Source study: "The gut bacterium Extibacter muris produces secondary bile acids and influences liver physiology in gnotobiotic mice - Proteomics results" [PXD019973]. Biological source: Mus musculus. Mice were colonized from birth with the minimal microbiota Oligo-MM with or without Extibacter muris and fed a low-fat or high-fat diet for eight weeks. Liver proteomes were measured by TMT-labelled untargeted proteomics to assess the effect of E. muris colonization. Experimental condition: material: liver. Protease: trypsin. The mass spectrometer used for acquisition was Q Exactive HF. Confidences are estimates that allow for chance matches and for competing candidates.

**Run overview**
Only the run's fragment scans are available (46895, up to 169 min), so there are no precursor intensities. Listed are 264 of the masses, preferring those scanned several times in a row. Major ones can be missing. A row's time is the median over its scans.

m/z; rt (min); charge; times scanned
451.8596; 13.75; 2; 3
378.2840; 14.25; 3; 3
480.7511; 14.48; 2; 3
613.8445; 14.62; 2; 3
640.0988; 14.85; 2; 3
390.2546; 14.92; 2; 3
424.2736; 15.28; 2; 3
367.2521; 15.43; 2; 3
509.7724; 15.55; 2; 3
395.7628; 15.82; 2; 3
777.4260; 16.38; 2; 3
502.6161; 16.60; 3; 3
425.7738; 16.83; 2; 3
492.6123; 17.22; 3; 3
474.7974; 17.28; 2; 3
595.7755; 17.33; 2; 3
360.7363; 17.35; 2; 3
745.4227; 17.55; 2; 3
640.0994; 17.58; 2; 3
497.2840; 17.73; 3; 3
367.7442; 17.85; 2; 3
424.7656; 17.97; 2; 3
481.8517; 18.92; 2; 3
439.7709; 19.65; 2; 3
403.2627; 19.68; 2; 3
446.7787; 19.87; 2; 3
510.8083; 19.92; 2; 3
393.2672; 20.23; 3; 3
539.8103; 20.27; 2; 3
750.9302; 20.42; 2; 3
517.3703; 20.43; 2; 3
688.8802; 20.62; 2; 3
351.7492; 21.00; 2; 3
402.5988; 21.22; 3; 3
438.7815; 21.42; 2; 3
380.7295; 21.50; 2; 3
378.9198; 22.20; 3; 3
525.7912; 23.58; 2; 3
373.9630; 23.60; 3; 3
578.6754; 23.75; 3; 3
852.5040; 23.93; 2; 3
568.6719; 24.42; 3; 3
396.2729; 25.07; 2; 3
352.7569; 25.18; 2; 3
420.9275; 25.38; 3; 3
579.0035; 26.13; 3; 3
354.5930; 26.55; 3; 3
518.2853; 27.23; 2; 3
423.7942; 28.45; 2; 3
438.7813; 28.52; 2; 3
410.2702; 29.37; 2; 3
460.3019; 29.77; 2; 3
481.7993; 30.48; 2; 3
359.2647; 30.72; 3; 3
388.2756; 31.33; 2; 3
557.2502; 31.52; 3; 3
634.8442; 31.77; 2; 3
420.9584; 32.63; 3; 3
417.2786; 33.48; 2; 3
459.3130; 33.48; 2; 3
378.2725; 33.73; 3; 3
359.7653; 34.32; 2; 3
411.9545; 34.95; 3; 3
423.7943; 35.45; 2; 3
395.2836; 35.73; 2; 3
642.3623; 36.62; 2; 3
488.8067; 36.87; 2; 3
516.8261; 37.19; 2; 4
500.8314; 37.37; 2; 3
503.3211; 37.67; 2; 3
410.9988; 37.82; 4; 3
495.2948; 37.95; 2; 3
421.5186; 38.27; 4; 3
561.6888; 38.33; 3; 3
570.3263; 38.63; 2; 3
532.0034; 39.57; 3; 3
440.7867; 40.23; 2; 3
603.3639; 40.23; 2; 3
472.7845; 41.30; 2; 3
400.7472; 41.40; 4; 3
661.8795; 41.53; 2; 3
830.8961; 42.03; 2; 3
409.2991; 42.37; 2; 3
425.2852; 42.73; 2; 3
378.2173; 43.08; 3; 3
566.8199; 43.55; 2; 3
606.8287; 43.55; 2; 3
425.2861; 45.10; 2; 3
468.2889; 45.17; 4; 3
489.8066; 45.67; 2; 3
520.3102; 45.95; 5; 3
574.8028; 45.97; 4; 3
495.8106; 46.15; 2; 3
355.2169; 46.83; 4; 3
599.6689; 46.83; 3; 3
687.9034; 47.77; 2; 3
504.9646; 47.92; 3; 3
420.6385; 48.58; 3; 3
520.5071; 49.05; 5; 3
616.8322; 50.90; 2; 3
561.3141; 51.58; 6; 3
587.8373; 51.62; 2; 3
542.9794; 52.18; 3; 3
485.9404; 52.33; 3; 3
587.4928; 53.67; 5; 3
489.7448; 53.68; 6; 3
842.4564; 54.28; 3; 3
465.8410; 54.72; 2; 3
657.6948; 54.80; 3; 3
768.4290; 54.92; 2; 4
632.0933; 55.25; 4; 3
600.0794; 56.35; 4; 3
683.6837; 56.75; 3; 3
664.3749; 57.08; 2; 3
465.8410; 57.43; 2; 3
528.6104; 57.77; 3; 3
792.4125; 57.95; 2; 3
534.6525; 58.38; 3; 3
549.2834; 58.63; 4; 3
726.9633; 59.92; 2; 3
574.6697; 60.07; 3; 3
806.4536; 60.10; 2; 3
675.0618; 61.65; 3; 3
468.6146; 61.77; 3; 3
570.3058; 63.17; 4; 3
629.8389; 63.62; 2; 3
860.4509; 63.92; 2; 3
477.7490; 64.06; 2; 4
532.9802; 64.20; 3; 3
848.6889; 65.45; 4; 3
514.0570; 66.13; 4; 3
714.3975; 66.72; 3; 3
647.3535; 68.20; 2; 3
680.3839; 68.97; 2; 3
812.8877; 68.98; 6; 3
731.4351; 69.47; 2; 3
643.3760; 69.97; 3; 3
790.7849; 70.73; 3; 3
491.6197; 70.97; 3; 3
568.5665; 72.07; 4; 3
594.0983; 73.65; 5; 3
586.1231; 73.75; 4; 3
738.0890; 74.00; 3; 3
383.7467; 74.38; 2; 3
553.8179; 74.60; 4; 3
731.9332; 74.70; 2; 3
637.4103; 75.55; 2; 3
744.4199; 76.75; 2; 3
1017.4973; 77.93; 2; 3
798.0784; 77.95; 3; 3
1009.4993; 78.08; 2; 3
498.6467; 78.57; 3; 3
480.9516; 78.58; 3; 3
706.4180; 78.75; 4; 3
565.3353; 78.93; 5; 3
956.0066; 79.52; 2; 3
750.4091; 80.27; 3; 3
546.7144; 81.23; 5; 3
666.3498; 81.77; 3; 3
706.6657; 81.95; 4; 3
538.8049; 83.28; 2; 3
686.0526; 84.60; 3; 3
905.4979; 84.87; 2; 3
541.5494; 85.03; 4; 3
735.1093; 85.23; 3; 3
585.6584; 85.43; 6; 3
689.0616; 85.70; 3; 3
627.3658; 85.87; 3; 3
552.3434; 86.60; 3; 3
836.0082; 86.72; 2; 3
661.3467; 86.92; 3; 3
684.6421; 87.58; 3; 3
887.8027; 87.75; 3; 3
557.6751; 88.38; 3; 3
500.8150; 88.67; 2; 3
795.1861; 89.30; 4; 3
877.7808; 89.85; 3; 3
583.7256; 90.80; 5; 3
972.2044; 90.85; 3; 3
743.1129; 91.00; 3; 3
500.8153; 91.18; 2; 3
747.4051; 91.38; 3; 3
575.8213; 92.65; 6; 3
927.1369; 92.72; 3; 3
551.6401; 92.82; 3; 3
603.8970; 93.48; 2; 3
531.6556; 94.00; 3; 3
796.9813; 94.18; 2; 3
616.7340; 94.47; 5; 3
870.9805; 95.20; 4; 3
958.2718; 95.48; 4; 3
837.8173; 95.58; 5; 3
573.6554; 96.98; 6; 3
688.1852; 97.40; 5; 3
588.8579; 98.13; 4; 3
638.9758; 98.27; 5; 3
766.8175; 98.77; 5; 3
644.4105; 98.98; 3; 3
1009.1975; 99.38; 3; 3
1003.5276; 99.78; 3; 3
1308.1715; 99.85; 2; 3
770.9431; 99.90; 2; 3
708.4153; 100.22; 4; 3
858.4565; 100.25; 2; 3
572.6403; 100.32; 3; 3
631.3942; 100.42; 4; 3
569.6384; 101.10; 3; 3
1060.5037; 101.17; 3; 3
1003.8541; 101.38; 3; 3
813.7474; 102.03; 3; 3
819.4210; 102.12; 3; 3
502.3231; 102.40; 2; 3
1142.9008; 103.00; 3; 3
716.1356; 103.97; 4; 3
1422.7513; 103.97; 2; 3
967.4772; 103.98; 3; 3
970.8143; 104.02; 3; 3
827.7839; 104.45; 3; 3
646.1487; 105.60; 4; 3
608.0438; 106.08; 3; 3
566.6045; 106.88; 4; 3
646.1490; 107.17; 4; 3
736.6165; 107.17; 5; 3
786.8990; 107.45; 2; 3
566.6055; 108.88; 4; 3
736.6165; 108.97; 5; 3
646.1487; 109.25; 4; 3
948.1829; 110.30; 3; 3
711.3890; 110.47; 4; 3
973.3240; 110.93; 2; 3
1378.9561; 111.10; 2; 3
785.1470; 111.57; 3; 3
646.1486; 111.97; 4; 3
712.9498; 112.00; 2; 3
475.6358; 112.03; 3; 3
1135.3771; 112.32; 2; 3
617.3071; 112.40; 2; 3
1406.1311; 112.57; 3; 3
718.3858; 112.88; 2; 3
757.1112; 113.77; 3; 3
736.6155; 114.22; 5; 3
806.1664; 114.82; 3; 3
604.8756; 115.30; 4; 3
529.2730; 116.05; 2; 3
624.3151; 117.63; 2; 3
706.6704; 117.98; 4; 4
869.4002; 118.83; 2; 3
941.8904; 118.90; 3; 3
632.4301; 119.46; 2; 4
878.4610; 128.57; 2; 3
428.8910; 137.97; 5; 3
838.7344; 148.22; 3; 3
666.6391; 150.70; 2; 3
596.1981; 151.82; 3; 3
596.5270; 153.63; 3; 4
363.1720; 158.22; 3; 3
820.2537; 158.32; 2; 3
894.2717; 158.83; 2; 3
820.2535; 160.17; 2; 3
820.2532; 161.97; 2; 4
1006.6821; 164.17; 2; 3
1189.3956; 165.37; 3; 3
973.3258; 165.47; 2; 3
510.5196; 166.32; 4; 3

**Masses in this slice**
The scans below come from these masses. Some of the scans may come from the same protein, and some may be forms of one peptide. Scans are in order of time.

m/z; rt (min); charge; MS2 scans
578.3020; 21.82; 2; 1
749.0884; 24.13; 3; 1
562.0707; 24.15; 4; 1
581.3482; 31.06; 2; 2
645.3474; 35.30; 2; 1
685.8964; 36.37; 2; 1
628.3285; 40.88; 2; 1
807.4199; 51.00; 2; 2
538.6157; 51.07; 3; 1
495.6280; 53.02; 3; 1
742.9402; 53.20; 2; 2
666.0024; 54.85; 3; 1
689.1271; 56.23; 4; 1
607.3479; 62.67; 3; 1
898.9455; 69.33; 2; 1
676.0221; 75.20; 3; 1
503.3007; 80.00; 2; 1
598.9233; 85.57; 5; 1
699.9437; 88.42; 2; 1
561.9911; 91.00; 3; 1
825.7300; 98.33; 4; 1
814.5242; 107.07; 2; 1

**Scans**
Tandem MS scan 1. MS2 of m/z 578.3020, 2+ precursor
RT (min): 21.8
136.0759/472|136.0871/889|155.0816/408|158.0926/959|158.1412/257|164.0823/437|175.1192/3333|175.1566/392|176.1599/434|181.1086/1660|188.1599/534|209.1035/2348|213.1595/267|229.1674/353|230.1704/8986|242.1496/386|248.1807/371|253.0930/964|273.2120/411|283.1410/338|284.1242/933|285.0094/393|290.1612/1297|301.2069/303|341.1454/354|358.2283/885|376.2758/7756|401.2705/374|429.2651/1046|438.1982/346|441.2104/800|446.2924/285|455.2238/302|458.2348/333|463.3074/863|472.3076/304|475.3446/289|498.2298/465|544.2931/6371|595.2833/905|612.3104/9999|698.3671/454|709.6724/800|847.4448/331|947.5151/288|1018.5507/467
Best candidate: [TMT6plex]-AGADPGPGER
Estimated confidence: very high, 99%
Peak labels:
y1	175.1192
y4	458.2348
y6	612.3104
b1	301.2069
b2	358.2283
b3	429.2651
b4	544.2931
b6	698.3671
y1-NH3	158.0926
y4-NH3	441.2104
y5-NH3	498.2298
y6-NH3	595.2833
a1	273.2120
a3	401.2705
internal PG	155.0816
internal ADP	284.1242
internal GADP	341.1454
internal PGPGE	438.1982
whole tag	230.1704

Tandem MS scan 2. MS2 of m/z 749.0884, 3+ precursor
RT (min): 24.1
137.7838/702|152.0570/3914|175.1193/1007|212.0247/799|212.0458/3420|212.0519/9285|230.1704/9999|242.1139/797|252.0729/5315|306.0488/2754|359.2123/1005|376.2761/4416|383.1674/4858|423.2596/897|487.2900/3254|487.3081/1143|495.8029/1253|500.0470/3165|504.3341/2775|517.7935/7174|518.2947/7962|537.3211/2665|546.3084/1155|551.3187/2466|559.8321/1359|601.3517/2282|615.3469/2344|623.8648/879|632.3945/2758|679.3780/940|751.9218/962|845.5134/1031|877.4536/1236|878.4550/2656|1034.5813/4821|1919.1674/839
Best candidate: [TMT6plex]-EK[TMT6plex]EQQQQQQQQK[TMT6plex]
Estimated confidence: very high, 99%
Peak labels:
y1	376.2761
y2	504.3341
y3	632.3945
b1	359.2123
b3	845.5134
b3^2	423.2596
b4^2	487.2900
b5^2	551.3187
b6^2	615.3469
b7^2	679.3780
y2-NH3	487.3081
whole tag	230.1704

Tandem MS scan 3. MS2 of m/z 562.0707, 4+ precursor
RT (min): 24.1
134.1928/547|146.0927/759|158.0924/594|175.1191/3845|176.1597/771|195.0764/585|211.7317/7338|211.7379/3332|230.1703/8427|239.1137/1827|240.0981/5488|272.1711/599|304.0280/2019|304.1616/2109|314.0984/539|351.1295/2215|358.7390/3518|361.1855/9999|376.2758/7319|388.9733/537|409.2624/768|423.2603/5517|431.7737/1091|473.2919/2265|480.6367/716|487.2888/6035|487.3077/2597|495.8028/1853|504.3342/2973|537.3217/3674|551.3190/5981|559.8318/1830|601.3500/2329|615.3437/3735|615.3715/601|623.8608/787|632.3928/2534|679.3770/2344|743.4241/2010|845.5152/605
The same neutral mass as scan 2, at another charge and at about the same time. Shared peaks include that scan's b3^2, b4^2, b5^2, b6^2, b7^2, y1, y2 and y3.
Best candidate: [TMT6plex]-EK[TMT6plex]EQQQQQQQQK[TMT6plex]
Estimated confidence: very high, 99%
Peak labels:
y1	376.2758
y2	504.3342
y3	632.3928
b2^2	358.7390
b3	845.5152
b3^2	423.2603
b4^2	487.2888
b5^2	551.3190
b6^2	615.3437
b7^2	679.3770
y2-NH3	487.3077
y3-NH3	615.3715
y4-NH3	743.4241
whole tag	230.1703

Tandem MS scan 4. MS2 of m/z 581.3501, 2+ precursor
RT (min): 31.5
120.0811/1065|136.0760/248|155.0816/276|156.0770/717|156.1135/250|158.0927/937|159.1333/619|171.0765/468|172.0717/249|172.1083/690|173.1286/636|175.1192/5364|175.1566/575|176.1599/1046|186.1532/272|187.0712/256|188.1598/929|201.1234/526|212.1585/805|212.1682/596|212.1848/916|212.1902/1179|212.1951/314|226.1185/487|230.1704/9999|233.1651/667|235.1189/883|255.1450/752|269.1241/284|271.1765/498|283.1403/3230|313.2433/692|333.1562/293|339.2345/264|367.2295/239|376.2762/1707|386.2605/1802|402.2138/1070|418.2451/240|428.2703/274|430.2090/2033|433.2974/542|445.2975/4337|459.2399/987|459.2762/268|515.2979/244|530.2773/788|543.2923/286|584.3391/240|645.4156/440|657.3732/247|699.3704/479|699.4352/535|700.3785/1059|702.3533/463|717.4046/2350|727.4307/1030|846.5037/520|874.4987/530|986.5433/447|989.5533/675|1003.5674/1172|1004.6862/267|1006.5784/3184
Best candidate: SK[TMT6plex]PGQFIR
Estimated confidence: high, 95%
Peak labels:
y1	175.1192
y6	717.4046
b2	445.2975
b5	727.4307
b6	874.4987
y1-NH3	158.0927
y2-NH3	271.1765
y3-NH3	418.2451
y6-NH3	700.3785
b2-NH3	428.2703
a5	699.4352
a6	846.5037
internal PGQ	283.1403
internal GQF	333.1562
internal PGQF	430.2090
internal PGQFI	543.2923
imm F	120.0811
whole tag	230.1704

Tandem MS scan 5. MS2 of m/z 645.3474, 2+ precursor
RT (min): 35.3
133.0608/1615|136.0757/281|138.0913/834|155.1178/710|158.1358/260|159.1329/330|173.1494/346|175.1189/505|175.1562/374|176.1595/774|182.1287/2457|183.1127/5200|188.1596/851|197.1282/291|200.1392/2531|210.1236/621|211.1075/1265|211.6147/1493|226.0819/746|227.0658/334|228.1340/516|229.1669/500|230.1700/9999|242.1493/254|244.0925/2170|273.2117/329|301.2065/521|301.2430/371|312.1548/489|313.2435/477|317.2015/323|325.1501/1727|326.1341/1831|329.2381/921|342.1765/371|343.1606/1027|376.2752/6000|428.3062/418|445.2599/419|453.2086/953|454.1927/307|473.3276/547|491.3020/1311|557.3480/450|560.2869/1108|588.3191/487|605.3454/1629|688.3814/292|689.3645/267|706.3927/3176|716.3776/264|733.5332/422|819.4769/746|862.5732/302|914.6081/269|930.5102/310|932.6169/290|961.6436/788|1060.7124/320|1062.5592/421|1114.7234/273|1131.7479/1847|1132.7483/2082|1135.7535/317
Best candidate: QVDQLTNDK[TMT6plex]
Estimated confidence: very high, 99%
Peak labels:
y1	376.2752
y2	491.3020
y3	605.3454
y4	706.3927
y5	819.4769
y7	1062.5592
b2	228.1340
b3	343.1606
y3-NH3	588.3191
y4-H2O	688.3814
y4-NH3	689.3645
y6-NH3	930.5102
b2-H2O	210.1236
b2-NH3	211.1075
b3-H2O	325.1501
b3-NH3	326.1341
b4-H2O	453.2086
b4-NH3	454.1927
a2	200.1392
whole tag	230.1700

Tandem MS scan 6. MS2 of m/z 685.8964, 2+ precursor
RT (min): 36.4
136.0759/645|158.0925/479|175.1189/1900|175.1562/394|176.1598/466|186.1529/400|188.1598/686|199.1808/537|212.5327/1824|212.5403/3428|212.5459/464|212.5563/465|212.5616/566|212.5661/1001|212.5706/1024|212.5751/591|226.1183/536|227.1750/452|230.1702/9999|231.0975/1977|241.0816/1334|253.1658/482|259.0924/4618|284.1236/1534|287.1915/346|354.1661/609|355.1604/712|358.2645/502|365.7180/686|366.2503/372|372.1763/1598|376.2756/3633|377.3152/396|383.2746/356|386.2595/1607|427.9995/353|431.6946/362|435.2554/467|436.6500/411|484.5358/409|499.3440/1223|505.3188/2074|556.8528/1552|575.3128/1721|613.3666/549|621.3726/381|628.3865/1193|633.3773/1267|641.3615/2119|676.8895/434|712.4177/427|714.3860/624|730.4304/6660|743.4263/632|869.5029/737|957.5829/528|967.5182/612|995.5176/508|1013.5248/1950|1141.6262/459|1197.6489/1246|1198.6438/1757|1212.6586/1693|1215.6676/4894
Best candidate: EELLRPQEK[TMT6plex]
Estimated confidence: very high, 99%
Peak labels:
y1	376.2756
y2	505.3188
y3	633.3773
y4	730.4304
y4^2	365.7180
y7^2	556.8528
y8^2	621.3726
b2	259.0924
b3	372.1763
b5	641.3615
b8	995.5176
y1-H2O	358.2645
y4-H2O	712.4177
y5-NH3	869.5029
y5-NH3^2	435.2554
b2-H2O	241.0816
b3-H2O	354.1661
a2	231.0975
a5	613.3666
a8	967.5182
prec-H2O^2	676.8895
internal PQE	355.1604
internal LLR	383.2746
whole tag	230.1702

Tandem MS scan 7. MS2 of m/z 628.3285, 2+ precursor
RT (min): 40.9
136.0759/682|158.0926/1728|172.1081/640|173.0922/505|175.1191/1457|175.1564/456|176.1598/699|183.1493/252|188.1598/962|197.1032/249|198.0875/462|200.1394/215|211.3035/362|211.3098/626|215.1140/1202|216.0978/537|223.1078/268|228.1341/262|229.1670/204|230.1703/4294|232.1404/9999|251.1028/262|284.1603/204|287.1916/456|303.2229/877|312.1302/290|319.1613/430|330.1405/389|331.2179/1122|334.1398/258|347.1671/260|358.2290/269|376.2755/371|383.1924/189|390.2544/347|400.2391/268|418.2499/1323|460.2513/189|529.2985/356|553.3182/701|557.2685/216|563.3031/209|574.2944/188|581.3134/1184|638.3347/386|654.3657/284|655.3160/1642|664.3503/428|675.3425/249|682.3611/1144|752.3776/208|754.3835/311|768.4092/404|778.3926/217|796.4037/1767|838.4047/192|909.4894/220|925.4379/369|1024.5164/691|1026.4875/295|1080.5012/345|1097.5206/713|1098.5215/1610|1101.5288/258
Best candidate: [TMT6plex]-TSYTNLDGR
Estimated confidence: very high, 99%
Peak labels:
y1	175.1191
y2	232.1404
y3	347.1671
y4	460.2513
y5	574.2944
y6	675.3425
y7	838.4047
y8	925.4379
b1	331.2179
b2	418.2499
b3	581.3134
b4	682.3611
b5	796.4037
b6	909.4894
b7	1024.5164
y1-NH3	158.0926
y2-NH3	215.1140
y3-NH3	330.1405
y5-NH3	557.2685
b2-H2O	400.2391
b3-H2O	563.3031
b4-H2O	664.3503
b5-H2O	778.3926
a1	303.2229
a2	390.2544
a3	553.3182
a4	654.3657
a5	768.4092
internal TN-H2O	198.0875
internal NL-CO	200.1394
internal TN	216.0978
internal SY-CO	223.1078
internal NL	228.1341
internal SY	251.1028
imm Y	136.0759
whole tag	230.1703

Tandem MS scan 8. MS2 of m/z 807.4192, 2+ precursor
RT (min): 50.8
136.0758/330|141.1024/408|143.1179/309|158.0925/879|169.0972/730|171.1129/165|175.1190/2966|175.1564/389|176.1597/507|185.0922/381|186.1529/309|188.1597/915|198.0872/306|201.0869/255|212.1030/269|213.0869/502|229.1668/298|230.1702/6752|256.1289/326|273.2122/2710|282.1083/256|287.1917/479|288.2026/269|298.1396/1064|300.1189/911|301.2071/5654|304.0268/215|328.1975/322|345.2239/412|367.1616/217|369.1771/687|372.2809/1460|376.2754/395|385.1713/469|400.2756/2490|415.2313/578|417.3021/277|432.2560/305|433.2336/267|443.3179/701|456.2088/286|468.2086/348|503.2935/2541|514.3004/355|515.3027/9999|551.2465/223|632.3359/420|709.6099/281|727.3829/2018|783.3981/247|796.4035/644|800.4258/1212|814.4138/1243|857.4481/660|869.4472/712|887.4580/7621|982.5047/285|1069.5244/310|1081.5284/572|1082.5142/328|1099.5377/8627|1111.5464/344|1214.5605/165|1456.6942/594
Best candidate: [TMT6plex]-AVDPDSPAEASGLR
Estimated confidence: very high, 99%
Peak labels:
y1	175.1190
y2	288.2026
y3	345.2239
y4	432.2560
y5	503.2935
y6	632.3359
y8	800.4258
y9	887.4580
y11	1099.5377
y12	1214.5605
b1	301.2071
b2	400.2756
b3	515.3027
b5	727.3829
b6	814.4138
b8	982.5047
b9	1111.5464
y1-NH3	158.0925
y3-NH3	328.1975
y4-NH3	415.2313
y8-NH3	783.3981
y9-H2O	869.4472
y11-H2O	1081.5284
y11-NH3	1082.5142
b6-H2O	796.4035
a1	273.2122
a2	372.2809
internal PA-CO	141.1024
internal GL-CO	143.1179
internal PA	169.0972
internal GL	171.1129
internal SP	185.0922
internal AE	201.0869
internal DP	213.0869
internal SPA	256.1289
internal PDS-H2O	282.1083
internal PAE	298.1396
internal PDS	300.1189
internal PAEA	369.1771
internal SPAE	385.1713
internal PAEAS	456.2088
internal PDSPA	468.2086
whole tag	230.1702

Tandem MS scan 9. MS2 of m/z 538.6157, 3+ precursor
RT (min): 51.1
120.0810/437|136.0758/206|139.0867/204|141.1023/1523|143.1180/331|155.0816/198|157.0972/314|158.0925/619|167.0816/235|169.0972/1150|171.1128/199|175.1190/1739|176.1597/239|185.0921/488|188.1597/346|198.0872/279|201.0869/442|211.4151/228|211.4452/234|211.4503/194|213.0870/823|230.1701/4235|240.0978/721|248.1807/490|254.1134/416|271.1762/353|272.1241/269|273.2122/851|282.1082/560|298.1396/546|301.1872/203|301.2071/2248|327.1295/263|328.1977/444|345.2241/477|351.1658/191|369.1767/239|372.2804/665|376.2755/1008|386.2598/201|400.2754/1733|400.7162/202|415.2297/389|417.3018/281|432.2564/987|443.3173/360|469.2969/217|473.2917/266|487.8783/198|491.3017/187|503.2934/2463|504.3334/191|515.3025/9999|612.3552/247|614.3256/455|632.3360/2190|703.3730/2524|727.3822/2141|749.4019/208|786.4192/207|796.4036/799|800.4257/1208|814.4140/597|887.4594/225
The same neutral mass as scan 8, in a different charge state and at about the same time. The peaks in common include that scan's b6, y1, y3, y4, y5, y6, y8 and y9.
Best candidate: [TMT6plex]-AVDPDSPAEASGLR
Estimated confidence: very high, 99%
Peak labels:
y1	175.1190
y3	345.2241
y4	432.2564
y5	503.2934
y6	632.3360
y7	703.3730
y8	800.4257
y8^2	400.7162
y9	887.4594
b1	301.2071
b2	400.2754
b3	515.3025
b4	612.3552
b5	727.3822
b6	814.4140
y1-NH3	158.0925
y2-NH3	271.1762
y3-NH3	328.1977
y4-NH3	415.2297
y6-H2O	614.3256
b6-H2O	796.4036
a1	273.2122
a2	372.2804
a6	786.4192
internal PA-CO	141.1023
internal GL-CO	143.1180
internal SP-CO	157.0972
internal SP-H2O	167.0816
internal PA	169.0972
internal GL	171.1128
internal SP	185.0921
internal AE	201.0869
internal DP	213.0870
internal AEA-H2O	254.1134
internal AEA	272.1241
internal PAE	298.1396
internal PAEA	369.1767
whole tag	230.1701

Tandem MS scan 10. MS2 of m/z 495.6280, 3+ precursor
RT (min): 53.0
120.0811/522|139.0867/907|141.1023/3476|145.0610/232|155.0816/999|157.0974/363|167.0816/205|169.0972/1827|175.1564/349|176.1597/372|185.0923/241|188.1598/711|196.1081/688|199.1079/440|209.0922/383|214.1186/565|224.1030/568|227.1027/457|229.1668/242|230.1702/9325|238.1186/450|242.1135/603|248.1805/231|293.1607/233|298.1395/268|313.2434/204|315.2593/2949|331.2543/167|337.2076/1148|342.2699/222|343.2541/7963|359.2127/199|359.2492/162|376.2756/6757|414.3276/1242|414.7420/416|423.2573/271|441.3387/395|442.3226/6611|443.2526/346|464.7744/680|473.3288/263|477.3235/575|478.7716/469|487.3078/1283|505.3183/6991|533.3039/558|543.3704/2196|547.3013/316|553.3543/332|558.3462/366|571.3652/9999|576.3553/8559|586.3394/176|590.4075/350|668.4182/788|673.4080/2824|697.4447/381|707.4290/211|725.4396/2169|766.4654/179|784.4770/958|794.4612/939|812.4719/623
Best candidate: [TMT6plex]-LVEPGSPAEK[TMT6plex]
Estimated confidence: very high, 99%
Peak labels:
y1	376.2756
y2	505.3183
y3	576.3553
y4	673.4080
y4^2	337.2076
b1	343.2541
b2	442.3226
b3	571.3652
b4	668.4182
b5	725.4396
b6	812.4719
y1-NH3	359.2492
y2-H2O	487.3078
y3-H2O	558.3462
b3-H2O	553.3543
b5-H2O	707.4290
b6-H2O	794.4612
a1	315.2593
a2	414.3276
a3	543.3704
a5	697.4447
a6	784.4770
internal PA-CO	141.1023
internal GS	145.0610
internal PG	155.0816
internal SP-CO	157.0974
internal SP-H2O	167.0816
internal PA	169.0972
internal SP	185.0923
internal EP-CO	199.1079
internal EP-H2O	209.0922
internal PGS-H2O	224.1030
internal EP	227.1027
internal PGS	242.1135
internal PAE	298.1395
whole tag	230.1702

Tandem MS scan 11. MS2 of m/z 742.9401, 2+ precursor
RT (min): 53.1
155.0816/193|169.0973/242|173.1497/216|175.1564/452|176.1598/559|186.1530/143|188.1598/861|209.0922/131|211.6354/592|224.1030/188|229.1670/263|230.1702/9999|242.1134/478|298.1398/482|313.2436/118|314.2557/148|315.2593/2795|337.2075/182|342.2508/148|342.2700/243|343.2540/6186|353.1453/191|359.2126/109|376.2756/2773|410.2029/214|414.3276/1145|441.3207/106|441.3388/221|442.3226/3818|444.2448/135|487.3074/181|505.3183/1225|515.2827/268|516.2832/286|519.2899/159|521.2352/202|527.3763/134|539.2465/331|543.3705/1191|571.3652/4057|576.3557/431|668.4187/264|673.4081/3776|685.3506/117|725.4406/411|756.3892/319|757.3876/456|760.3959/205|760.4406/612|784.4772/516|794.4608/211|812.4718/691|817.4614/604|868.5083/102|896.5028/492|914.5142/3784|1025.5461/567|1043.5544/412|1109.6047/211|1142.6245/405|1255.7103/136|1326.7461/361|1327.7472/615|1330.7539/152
Same neutral mass as scan 10, at another charge and at about the same time. The peaks in common include scan 10's b3, b4, b5, b6, y1, y2, y3 and y4.
Best candidate: [TMT6plex]-LVEPGSPAEK[TMT6plex]
Estimated confidence: very high, 99%
Peak labels:
y1	376.2756
y2	505.3183
y3	576.3557
y4	673.4081
y5	760.4406
y6	817.4614
y7	914.5142
y8	1043.5544
y9	1142.6245
b1	343.2540
b2	442.3226
b3	571.3652
b4	668.4187
b5	725.4406
b6	812.4718
b9	1109.6047
y2-H2O	487.3074
y7-H2O	896.5028
y8-H2O	1025.5461
b6-H2O	794.4608
a1	315.2593
a2	414.3276
a3	543.3705
a6	784.4772
internal PG	155.0816
internal PA	169.0973
internal PGS-H2O	224.1030
internal PGS	242.1134
internal PAE	298.1398
internal PGSPA	410.2029
internal PGSPAE	539.2465
whole tag	230.1702

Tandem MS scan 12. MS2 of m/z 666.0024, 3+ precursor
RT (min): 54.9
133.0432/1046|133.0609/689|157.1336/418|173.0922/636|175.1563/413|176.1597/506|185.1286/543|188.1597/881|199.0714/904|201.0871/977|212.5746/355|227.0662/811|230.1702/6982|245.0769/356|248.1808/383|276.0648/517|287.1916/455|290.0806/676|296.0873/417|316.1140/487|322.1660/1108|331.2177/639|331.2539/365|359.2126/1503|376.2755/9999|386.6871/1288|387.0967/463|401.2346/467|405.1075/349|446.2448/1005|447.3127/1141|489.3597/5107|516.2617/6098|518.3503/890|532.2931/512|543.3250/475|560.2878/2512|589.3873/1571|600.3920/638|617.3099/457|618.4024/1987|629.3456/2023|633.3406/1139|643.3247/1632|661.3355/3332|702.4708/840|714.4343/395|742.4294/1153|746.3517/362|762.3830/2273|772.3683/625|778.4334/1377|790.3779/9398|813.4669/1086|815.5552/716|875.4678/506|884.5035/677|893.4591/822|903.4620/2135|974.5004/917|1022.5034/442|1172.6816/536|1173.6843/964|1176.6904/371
Best candidate: [TMT6plex]-ESNTELAEDC[Carbamidomethyl]EIK[TMT6plex]
Estimated confidence: very high, 99%
Peak labels:
y1	376.2755
y2	489.3597
y3	618.4024
y4	778.4334
y5	893.4591
y6	1022.5034
b1	359.2126
b2	446.2448
b3	560.2878
b4	661.3355
b5	790.3779
b6	903.4620
b7	974.5004
y3-H2O	600.3920
b4-H2O	643.3247
b5-H2O	772.3683
a1	331.2177
a3	532.2931
a4	633.3406
a5	762.3830
a6	875.4678
internal LA-CO	157.1336
internal AE-CO	173.0922
internal LA	185.1286
internal AE	201.0871
internal ED-H2O	227.0662
internal ED	245.0769
internal DC[Carbamidomethyl]	276.0648
internal C[Carbamidomethyl]E	290.0806
internal AED	316.1140
internal EDC[Carbamidomethyl]-H2O	387.0967
internal EDC[Carbamidomethyl]	405.1075
imm C(cam)	133.0432
whole tag	230.1702
Probably mixed in: [TMT6plex]-GNDIIAAAK[TMT6plex] (2+, m/z 665.91): b2 401.2346, y2 447.3127, b3 516.2617, y3 518.3503, y4 589.3873, b4 629.3456, y5 702.4708, b5 742.4294, b6 813.4669, y6 815.5552, b7 884.5035

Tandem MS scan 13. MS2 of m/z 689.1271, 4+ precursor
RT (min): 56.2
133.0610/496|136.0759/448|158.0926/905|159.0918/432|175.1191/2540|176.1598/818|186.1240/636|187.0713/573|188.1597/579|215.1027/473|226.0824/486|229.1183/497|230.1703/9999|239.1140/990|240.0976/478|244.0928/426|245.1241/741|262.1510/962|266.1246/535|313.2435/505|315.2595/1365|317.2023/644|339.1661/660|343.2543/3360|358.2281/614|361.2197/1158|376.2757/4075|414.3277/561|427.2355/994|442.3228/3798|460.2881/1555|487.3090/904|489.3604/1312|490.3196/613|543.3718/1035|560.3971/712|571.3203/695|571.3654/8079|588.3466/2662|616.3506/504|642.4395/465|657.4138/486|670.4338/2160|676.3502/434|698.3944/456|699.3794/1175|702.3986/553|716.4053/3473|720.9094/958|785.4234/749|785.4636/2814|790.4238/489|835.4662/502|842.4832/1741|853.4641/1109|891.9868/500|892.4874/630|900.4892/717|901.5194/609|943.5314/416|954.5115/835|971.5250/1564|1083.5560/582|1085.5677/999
Best candidate: [TMT6plex]-LVEVN[Deamidated]GENVEK[TMT6plex]ETHQQVVSR
Estimated confidence: very high, 99%
Peak labels:
y1	175.1191
y2	262.1510
y3	361.2197
y4	460.2881
y5	588.3466
y6	716.4053
y7	853.4641
y7^2	427.2355
y8	954.5115
y9	1083.5560
y10^2	720.9094
y11^2	785.4234
y13^2	891.9868
b1	343.2543
b2	442.3228
b3	571.3654
b4	670.4338
b5	785.4636
b6	842.4832
b7	971.5250
b8	1085.5677
b12^2	900.4892
y1-NH3	158.0926
y2-NH3	245.1241
y5-NH3	571.3203
y6-H2O	698.3944
y6-NH3	699.3794
a1	315.2595
a2	414.3277
a3	543.3718
a4	642.4395
a7	943.5314
internal GE	187.0713
internal VN[Deamidated]	215.1027
internal EN-H2O	226.0824
internal VE	229.1183
internal TH	239.1140
internal EN	244.0928
internal HQ	266.1246
internal EK[TMT6plex]	487.3090
internal EK[TMT6plex]E	616.3506
whole tag	230.1703
y13^2 M+1	892.4874

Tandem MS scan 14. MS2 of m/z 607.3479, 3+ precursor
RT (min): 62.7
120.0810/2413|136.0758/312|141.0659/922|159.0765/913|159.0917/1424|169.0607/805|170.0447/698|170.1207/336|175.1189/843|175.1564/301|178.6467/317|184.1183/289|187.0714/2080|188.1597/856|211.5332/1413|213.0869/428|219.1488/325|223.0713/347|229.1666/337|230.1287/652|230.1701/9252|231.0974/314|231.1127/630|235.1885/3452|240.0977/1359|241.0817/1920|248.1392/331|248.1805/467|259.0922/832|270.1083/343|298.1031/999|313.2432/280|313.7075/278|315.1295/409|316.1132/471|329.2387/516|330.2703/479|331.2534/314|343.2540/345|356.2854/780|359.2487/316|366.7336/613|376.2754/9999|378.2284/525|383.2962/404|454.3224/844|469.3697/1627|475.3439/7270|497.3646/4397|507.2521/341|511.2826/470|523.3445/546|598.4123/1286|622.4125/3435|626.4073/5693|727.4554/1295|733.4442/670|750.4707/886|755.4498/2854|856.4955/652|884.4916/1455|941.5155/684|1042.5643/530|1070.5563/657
Best candidate: [TMT6plex]-HVQRM[Oxidation]VDSVFK[TMT6plex]
Estimated confidence: very low, 30%
Peak labels:
y1	376.2754
y2	523.3445
y3	622.4125
b1^2	184.1183
y1-NH3	359.2487
imm F	120.0810
whole tag	230.1701

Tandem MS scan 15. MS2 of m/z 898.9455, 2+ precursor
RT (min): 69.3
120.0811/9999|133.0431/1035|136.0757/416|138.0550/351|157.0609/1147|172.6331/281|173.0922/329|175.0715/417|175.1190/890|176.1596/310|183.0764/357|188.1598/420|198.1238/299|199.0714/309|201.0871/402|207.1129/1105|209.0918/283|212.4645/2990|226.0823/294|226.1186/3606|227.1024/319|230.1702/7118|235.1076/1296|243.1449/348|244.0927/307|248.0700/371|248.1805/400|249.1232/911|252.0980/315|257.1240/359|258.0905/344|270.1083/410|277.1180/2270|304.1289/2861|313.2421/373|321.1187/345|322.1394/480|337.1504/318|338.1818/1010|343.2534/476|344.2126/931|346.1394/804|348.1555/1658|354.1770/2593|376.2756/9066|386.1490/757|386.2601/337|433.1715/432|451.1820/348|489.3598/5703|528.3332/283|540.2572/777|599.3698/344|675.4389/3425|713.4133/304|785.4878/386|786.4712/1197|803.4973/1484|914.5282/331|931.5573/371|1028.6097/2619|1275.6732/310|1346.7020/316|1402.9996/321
Best candidate: SSFEASC[Carbamidomethyl]PQQWIK[TMT6plex]
Estimated confidence: very high, 99%
Peak labels:
y1	376.2756
y2	489.3598
y3	675.4389
y4	803.4973
y5	931.5573
y6	1028.6097
y8	1275.6732
y9	1346.7020
b2	175.0715
b3	322.1394
b4	451.1820
y4-H2O	785.4878
y4-NH3	786.4712
y5-NH3	914.5282
b2-H2O	157.0609
b3-H2O	304.1289
b4-H2O	433.1715
internal EA-CO	173.0922
internal EA-H2O	183.0764
internal PQ-CO	198.1238
internal EA	201.0871
internal SF-CO	207.1129
internal PQ	226.1186
internal SF	235.1076
internal SC[Carbamidomethyl]	248.0700
internal FE-CO	249.1232
internal QQ	257.1240
internal C[Carbamidomethyl]P	258.0905
internal FE	277.1180
internal FEA	348.1555
internal PQQ	354.1770
internal C[Carbamidomethyl]PQ	386.1490
internal PQQW	540.2572
imm F	120.0811
imm C(cam)	133.0431
whole tag	230.1702

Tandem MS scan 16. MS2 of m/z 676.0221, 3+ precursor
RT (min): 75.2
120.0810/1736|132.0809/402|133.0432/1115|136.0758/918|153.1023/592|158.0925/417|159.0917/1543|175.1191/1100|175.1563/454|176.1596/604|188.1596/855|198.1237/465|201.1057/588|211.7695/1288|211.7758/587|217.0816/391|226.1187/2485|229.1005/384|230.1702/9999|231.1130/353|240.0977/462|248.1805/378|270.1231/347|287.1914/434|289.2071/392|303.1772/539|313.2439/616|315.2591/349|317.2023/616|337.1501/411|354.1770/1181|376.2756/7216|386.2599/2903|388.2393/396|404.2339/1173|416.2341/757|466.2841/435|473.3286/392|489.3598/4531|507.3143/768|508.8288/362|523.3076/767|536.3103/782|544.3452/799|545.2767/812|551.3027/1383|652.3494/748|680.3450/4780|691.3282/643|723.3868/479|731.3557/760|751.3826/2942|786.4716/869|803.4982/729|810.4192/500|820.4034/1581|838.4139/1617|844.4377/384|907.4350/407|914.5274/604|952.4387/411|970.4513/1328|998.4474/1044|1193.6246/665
Compared with scan 15, this peptide measures about 229.17 Da heavier. The peaks in common include scan 15's y1, y2 and y4. Moved by the same mass: that scan's b2 to 404.2339, b3 to 551.3027, b4 to 680.3450.
Best candidate: [TMT6plex]-SSFEASC[Carbamidomethyl]PQQWIK[TMT6plex]
Estimated confidence: very high, 99%
Peak labels:
y1	376.2756
y2	489.3598
y4	803.4982
y5^2	466.2841
b1	317.2023
b2	404.2339
b3	551.3027
b4	680.3450
b5	751.3826
b6	838.4139
b7	998.4474
y4-NH3	786.4716
y5-NH3	914.5274
b6-H2O	820.4034
a1	289.2071
a3	523.3076
a4	652.3494
a5	723.3868
a6	810.4192
a7	970.4513
internal PQ-CO	198.1237
internal PQ	226.1187
internal PQQ	354.1770
imm F	120.0810
imm C(cam)	133.0432
imm W	159.0917
whole tag	230.1702

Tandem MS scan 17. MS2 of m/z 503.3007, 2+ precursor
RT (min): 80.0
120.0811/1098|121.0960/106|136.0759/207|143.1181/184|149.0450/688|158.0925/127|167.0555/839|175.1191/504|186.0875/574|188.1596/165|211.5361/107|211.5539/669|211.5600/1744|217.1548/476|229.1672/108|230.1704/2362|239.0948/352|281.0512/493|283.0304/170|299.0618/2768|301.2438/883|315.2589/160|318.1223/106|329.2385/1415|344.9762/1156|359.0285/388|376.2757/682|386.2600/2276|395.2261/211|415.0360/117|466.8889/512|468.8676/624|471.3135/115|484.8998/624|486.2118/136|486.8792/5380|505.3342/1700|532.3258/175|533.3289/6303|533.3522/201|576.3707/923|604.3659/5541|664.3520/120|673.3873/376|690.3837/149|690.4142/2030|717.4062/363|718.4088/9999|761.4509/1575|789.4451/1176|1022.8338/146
Best candidate: [TMT6plex]-VGFANAVV
Estimated confidence: very high, 98%
Peak labels:
y2	217.1548
b1	329.2385
b2	386.2600
b3	533.3289
b4	604.3659
b5	718.4088
b6	789.4451
a1	301.2438
a3	505.3342
a4	576.3707
a5	690.4142
a6	761.4509
internal AN-CO	158.0925
internal AN	186.0875
imm F	120.0811
whole tag	230.1704

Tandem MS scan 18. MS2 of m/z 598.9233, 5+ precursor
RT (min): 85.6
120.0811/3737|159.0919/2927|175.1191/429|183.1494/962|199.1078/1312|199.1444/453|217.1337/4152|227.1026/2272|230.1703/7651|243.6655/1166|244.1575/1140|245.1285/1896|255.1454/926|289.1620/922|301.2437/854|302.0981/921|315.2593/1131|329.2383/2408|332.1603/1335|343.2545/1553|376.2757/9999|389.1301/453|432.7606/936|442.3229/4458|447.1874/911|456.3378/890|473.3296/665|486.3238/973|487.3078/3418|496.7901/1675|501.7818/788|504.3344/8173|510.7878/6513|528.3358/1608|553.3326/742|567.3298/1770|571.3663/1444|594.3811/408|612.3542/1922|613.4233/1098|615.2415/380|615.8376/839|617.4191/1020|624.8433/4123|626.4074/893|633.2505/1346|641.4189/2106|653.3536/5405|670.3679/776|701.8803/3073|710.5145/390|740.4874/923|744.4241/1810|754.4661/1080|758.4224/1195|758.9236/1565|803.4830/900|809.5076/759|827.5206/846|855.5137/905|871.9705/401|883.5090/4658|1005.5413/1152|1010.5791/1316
Best candidate: [TMT6plex]-VIPSQEHLDGPLPEPFSN[Deamidated]GEIQK[TMT6plex]
Estimated confidence: high, 95%
Peak labels:
y1	376.2757
y2	504.3344
y3	617.4191
y5	803.4830
y7	1005.5413
y14^2	871.9705
b1	329.2383
b2	442.3229
b4	626.4074
b5	754.4661
b6	883.5090
b7^2	510.7878
b8^2	567.3298
b9^2	624.8433
b10^2	653.3536
b11^2	701.8803
b12^2	758.4224
y2-H2O	486.3238
y2-NH3	487.3078
y2-NH3^2	244.1575
b7-H2O^2	501.7818
b9-H2O^2	615.8376
a1	301.2437
a6	855.5137
internal PE-CO	199.1078
internal PF-CO	217.1337
internal PE	227.1026
internal PF	245.1285
internal N[Deamidated]GE	302.0981
internal PFS	332.1603
internal SN[Deamidated]GE	389.1301
internal PFSN[Deamidated]	447.1874
internal PFSN[Deamidated]GE	633.2505
imm F	120.0811
whole tag	230.1703
b12^2 M+1	758.9236

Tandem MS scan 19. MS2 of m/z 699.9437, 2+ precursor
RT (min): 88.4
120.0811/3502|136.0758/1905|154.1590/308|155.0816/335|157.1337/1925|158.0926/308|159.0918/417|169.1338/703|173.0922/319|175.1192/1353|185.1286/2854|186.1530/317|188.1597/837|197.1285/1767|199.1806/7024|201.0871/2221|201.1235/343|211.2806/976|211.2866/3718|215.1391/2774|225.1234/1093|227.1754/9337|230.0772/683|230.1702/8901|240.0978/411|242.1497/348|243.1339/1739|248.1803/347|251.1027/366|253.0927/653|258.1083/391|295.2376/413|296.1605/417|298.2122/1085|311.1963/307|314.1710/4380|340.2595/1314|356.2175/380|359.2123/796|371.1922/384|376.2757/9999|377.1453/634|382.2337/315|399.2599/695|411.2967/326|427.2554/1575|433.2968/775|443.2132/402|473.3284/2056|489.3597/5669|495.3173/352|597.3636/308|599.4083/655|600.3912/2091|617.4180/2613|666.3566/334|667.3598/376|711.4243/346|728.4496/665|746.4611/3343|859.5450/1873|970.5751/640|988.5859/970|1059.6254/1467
Best candidate: ILLAELEQLK[TMT6plex]
Estimated confidence: very high, 99%
Peak labels:
y1	376.2757
y2	489.3597
y3	617.4180
y4	746.4611
y5	859.5450
y6	988.5859
y7	1059.6254
b2	227.1754
b3	340.2595
b4	411.2967
y3-H2O	599.4083
y3-NH3	600.3912
y4-H2O	728.4496
y6-H2O	970.5751
a2	199.1806
internal LA-CO	157.1337
internal AE-CO	173.0922
internal LA	185.1286
internal AE	201.0871
internal EL-CO	215.1391
internal EL-H2O	225.1234
internal EQ-H2O	240.0978
internal QL	242.1497
internal EL	243.1339
internal EQ	258.1083
internal LAE-H2O	296.1605
internal LLA	298.2122
internal LAE	314.1710
internal LEQ	371.1922
internal LLAE	427.2554
internal AELE	443.2132
whole tag	230.1702

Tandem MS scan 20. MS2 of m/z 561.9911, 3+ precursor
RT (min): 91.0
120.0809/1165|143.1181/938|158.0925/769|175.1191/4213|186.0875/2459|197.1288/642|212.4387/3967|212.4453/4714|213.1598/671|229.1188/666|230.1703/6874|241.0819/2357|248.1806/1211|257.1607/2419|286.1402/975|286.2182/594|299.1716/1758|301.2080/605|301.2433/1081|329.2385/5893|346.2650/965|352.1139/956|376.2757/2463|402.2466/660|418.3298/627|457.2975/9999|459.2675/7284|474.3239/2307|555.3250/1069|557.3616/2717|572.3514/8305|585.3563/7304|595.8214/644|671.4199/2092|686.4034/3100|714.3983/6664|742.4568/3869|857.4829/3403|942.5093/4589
Best candidate: [TMT6plex]-VQQEIDAVIGQVR
Estimated confidence: very high, 99%
Peak labels:
y1	175.1191
y3	402.2466
y4	459.2675
y5	572.3514
y6	671.4199
y7	742.4568
y8	857.4829
b1	329.2385
b2	457.2975
b3	585.3563
b4	714.3983
b6	942.5093
y1-NH3	158.0925
y2-NH3	257.1607
y5-NH3	555.3250
a1	301.2433
a3	557.3616
a4	686.4034
internal GQ	186.0875
internal VI	213.1598
internal ID	229.1188
internal DAV	286.1402
internal IGQ	299.1716
whole tag	230.1703

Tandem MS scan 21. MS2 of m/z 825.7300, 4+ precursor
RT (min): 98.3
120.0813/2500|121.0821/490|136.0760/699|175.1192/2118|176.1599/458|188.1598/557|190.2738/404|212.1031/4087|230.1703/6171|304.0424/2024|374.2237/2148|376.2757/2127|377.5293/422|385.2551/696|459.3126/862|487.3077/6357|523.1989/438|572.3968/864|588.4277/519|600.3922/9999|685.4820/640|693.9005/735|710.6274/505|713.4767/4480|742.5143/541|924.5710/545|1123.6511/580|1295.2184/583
Best candidate: [TMT6plex]-GSILIPNMSSVLK[TMT6plex]DETVWEK[TMT6plex]PLR
Estimated confidence: high, 90%
Peak labels:
y1	175.1192
y3	385.2551
y4	742.5143
y9^2	693.9005
b2	374.2237
b3	487.3077
b4	600.3922
b5	713.4767
b7	924.5710
a3	459.3126
a4	572.3968
a5	685.4820
internal PN	212.1031
whole tag	230.1703

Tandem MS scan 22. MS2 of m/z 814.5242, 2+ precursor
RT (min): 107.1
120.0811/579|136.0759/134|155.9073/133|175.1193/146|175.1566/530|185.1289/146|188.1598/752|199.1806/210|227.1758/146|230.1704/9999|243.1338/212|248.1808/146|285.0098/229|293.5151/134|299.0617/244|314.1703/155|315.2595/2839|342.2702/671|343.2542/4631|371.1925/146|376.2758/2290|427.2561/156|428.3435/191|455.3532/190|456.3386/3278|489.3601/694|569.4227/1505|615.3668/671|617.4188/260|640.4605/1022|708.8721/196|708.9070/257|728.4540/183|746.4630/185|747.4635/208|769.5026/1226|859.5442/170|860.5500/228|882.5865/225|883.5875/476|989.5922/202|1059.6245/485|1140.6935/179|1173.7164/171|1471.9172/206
Relative to scan 19, the neutral mass is about 229.16 Da heavier. The peaks in common include scan 19's y1, y2, y3, y4, y5 and y7. Shifted by that mass: scan 19's b2 to 456.3386, b3 to 569.4227, b4 to 640.4605.
Best candidate: [TMT6plex]-ILLAELEQLK[TMT6plex]
Estimated confidence: very high, 99%
Peak labels:
y1	376.2758
y2	489.3601
y3	617.4188
y4	746.4630
y5	859.5442
y7	1059.6245
b1	343.2542
b2	456.3386
b3	569.4227
b4	640.4605
b5	769.5026
b6	882.5865
y4-H2O	728.4540
a1	315.2595
a2	428.3435
internal LA	185.1289
internal LL-CO	199.1806
internal LL	227.1758
internal EL	243.1338
internal LAE	314.1703
internal LEQ	371.1925
internal LLAE	427.2561
whole tag	230.1704

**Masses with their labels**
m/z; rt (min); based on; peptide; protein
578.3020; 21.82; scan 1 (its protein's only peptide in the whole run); [TMT6plex]-AGADPGPGER; Ppp1r12c (rests on one peptide)
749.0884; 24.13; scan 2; [TMT6plex]-EK[TMT6plex]EQQQQQQQQK[TMT6plex]; Abcf1
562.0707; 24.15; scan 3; [TMT6plex]-EK[TMT6plex]EQQQQQQQQK[TMT6plex]; Abcf1
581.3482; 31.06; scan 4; SK[TMT6plex]PGQFIR; Nherf1
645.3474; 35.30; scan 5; QVDQLTNDK[TMT6plex]; Vim
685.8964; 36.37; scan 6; EELLRPQEK[TMT6plex]; Nherf1
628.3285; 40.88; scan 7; [TMT6plex]-TSYTNLDGR; Urah
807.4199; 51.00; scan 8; [TMT6plex]-AVDPDSPAEASGLR; Nherf1
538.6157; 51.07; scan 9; [TMT6plex]-AVDPDSPAEASGLR; Nherf1
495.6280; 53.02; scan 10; [TMT6plex]-LVEPGSPAEK[TMT6plex]; Nherf1
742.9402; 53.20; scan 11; [TMT6plex]-LVEPGSPAEK[TMT6plex]; Nherf1
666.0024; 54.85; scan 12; [TMT6plex]-ESNTELAEDC[Carbamidomethyl]EIK[TMT6plex]; Kng1
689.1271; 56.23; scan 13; [TMT6plex]-LVEVN[Deamidated]GENVEK[TMT6plex]ETHQQVVSR; Nherf1
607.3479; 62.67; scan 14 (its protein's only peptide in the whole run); [TMT6plex]-HVQRM[Oxidation]VDSVFK[TMT6plex] (only a guess); Rasgrp1, if the peptide is right (rests on one peptide)
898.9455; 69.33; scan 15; SSFEASC[Carbamidomethyl]PQQWIK[TMT6plex]; Coa6
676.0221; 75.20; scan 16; [TMT6plex]-SSFEASC[Carbamidomethyl]PQQWIK[TMT6plex]; Coa6
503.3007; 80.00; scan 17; [TMT6plex]-VGFANAVV; Ctsd
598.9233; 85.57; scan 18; [TMT6plex]-VIPSQEHLDGPLPEPFSN[Deamidated]GEIQK[TMT6plex]; Nherf1
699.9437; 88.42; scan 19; ILLAELEQLK[TMT6plex]; Vim
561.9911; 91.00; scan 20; [TMT6plex]-VQQEIDAVIGQVR; Cyp2d10
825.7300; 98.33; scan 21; [TMT6plex]-GSILIPNMSSVLK[TMT6plex]DETVWEK[TMT6plex]PLR; Cyp2d10
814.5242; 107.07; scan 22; [TMT6plex]-ILLAELEQLK[TMT6plex]; Vim

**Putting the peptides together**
- Scans 4, 6, 8, 9, 10, 11, 13 and 18: 6 peptides of Na(+)/H(+) exchange regulatory cofactor NHE-RF1 (Nherf1, P70441). These scans cover residues 41-50, 59-78, 108-116, 168-189 and 239-261 of its 355 residues.
- Scans 5, 19 and 22: 2 peptides of Vimentin (Vim, P20152). These scans cover residues 130-139 and 160-168 of its 466 residues.
- Scans 20 and 21: 2 peptides of Cytochrome P450 2D10 (Cyp2d10, P24456). These scans cover residues 334-346 and 395-417 of its 504 residues.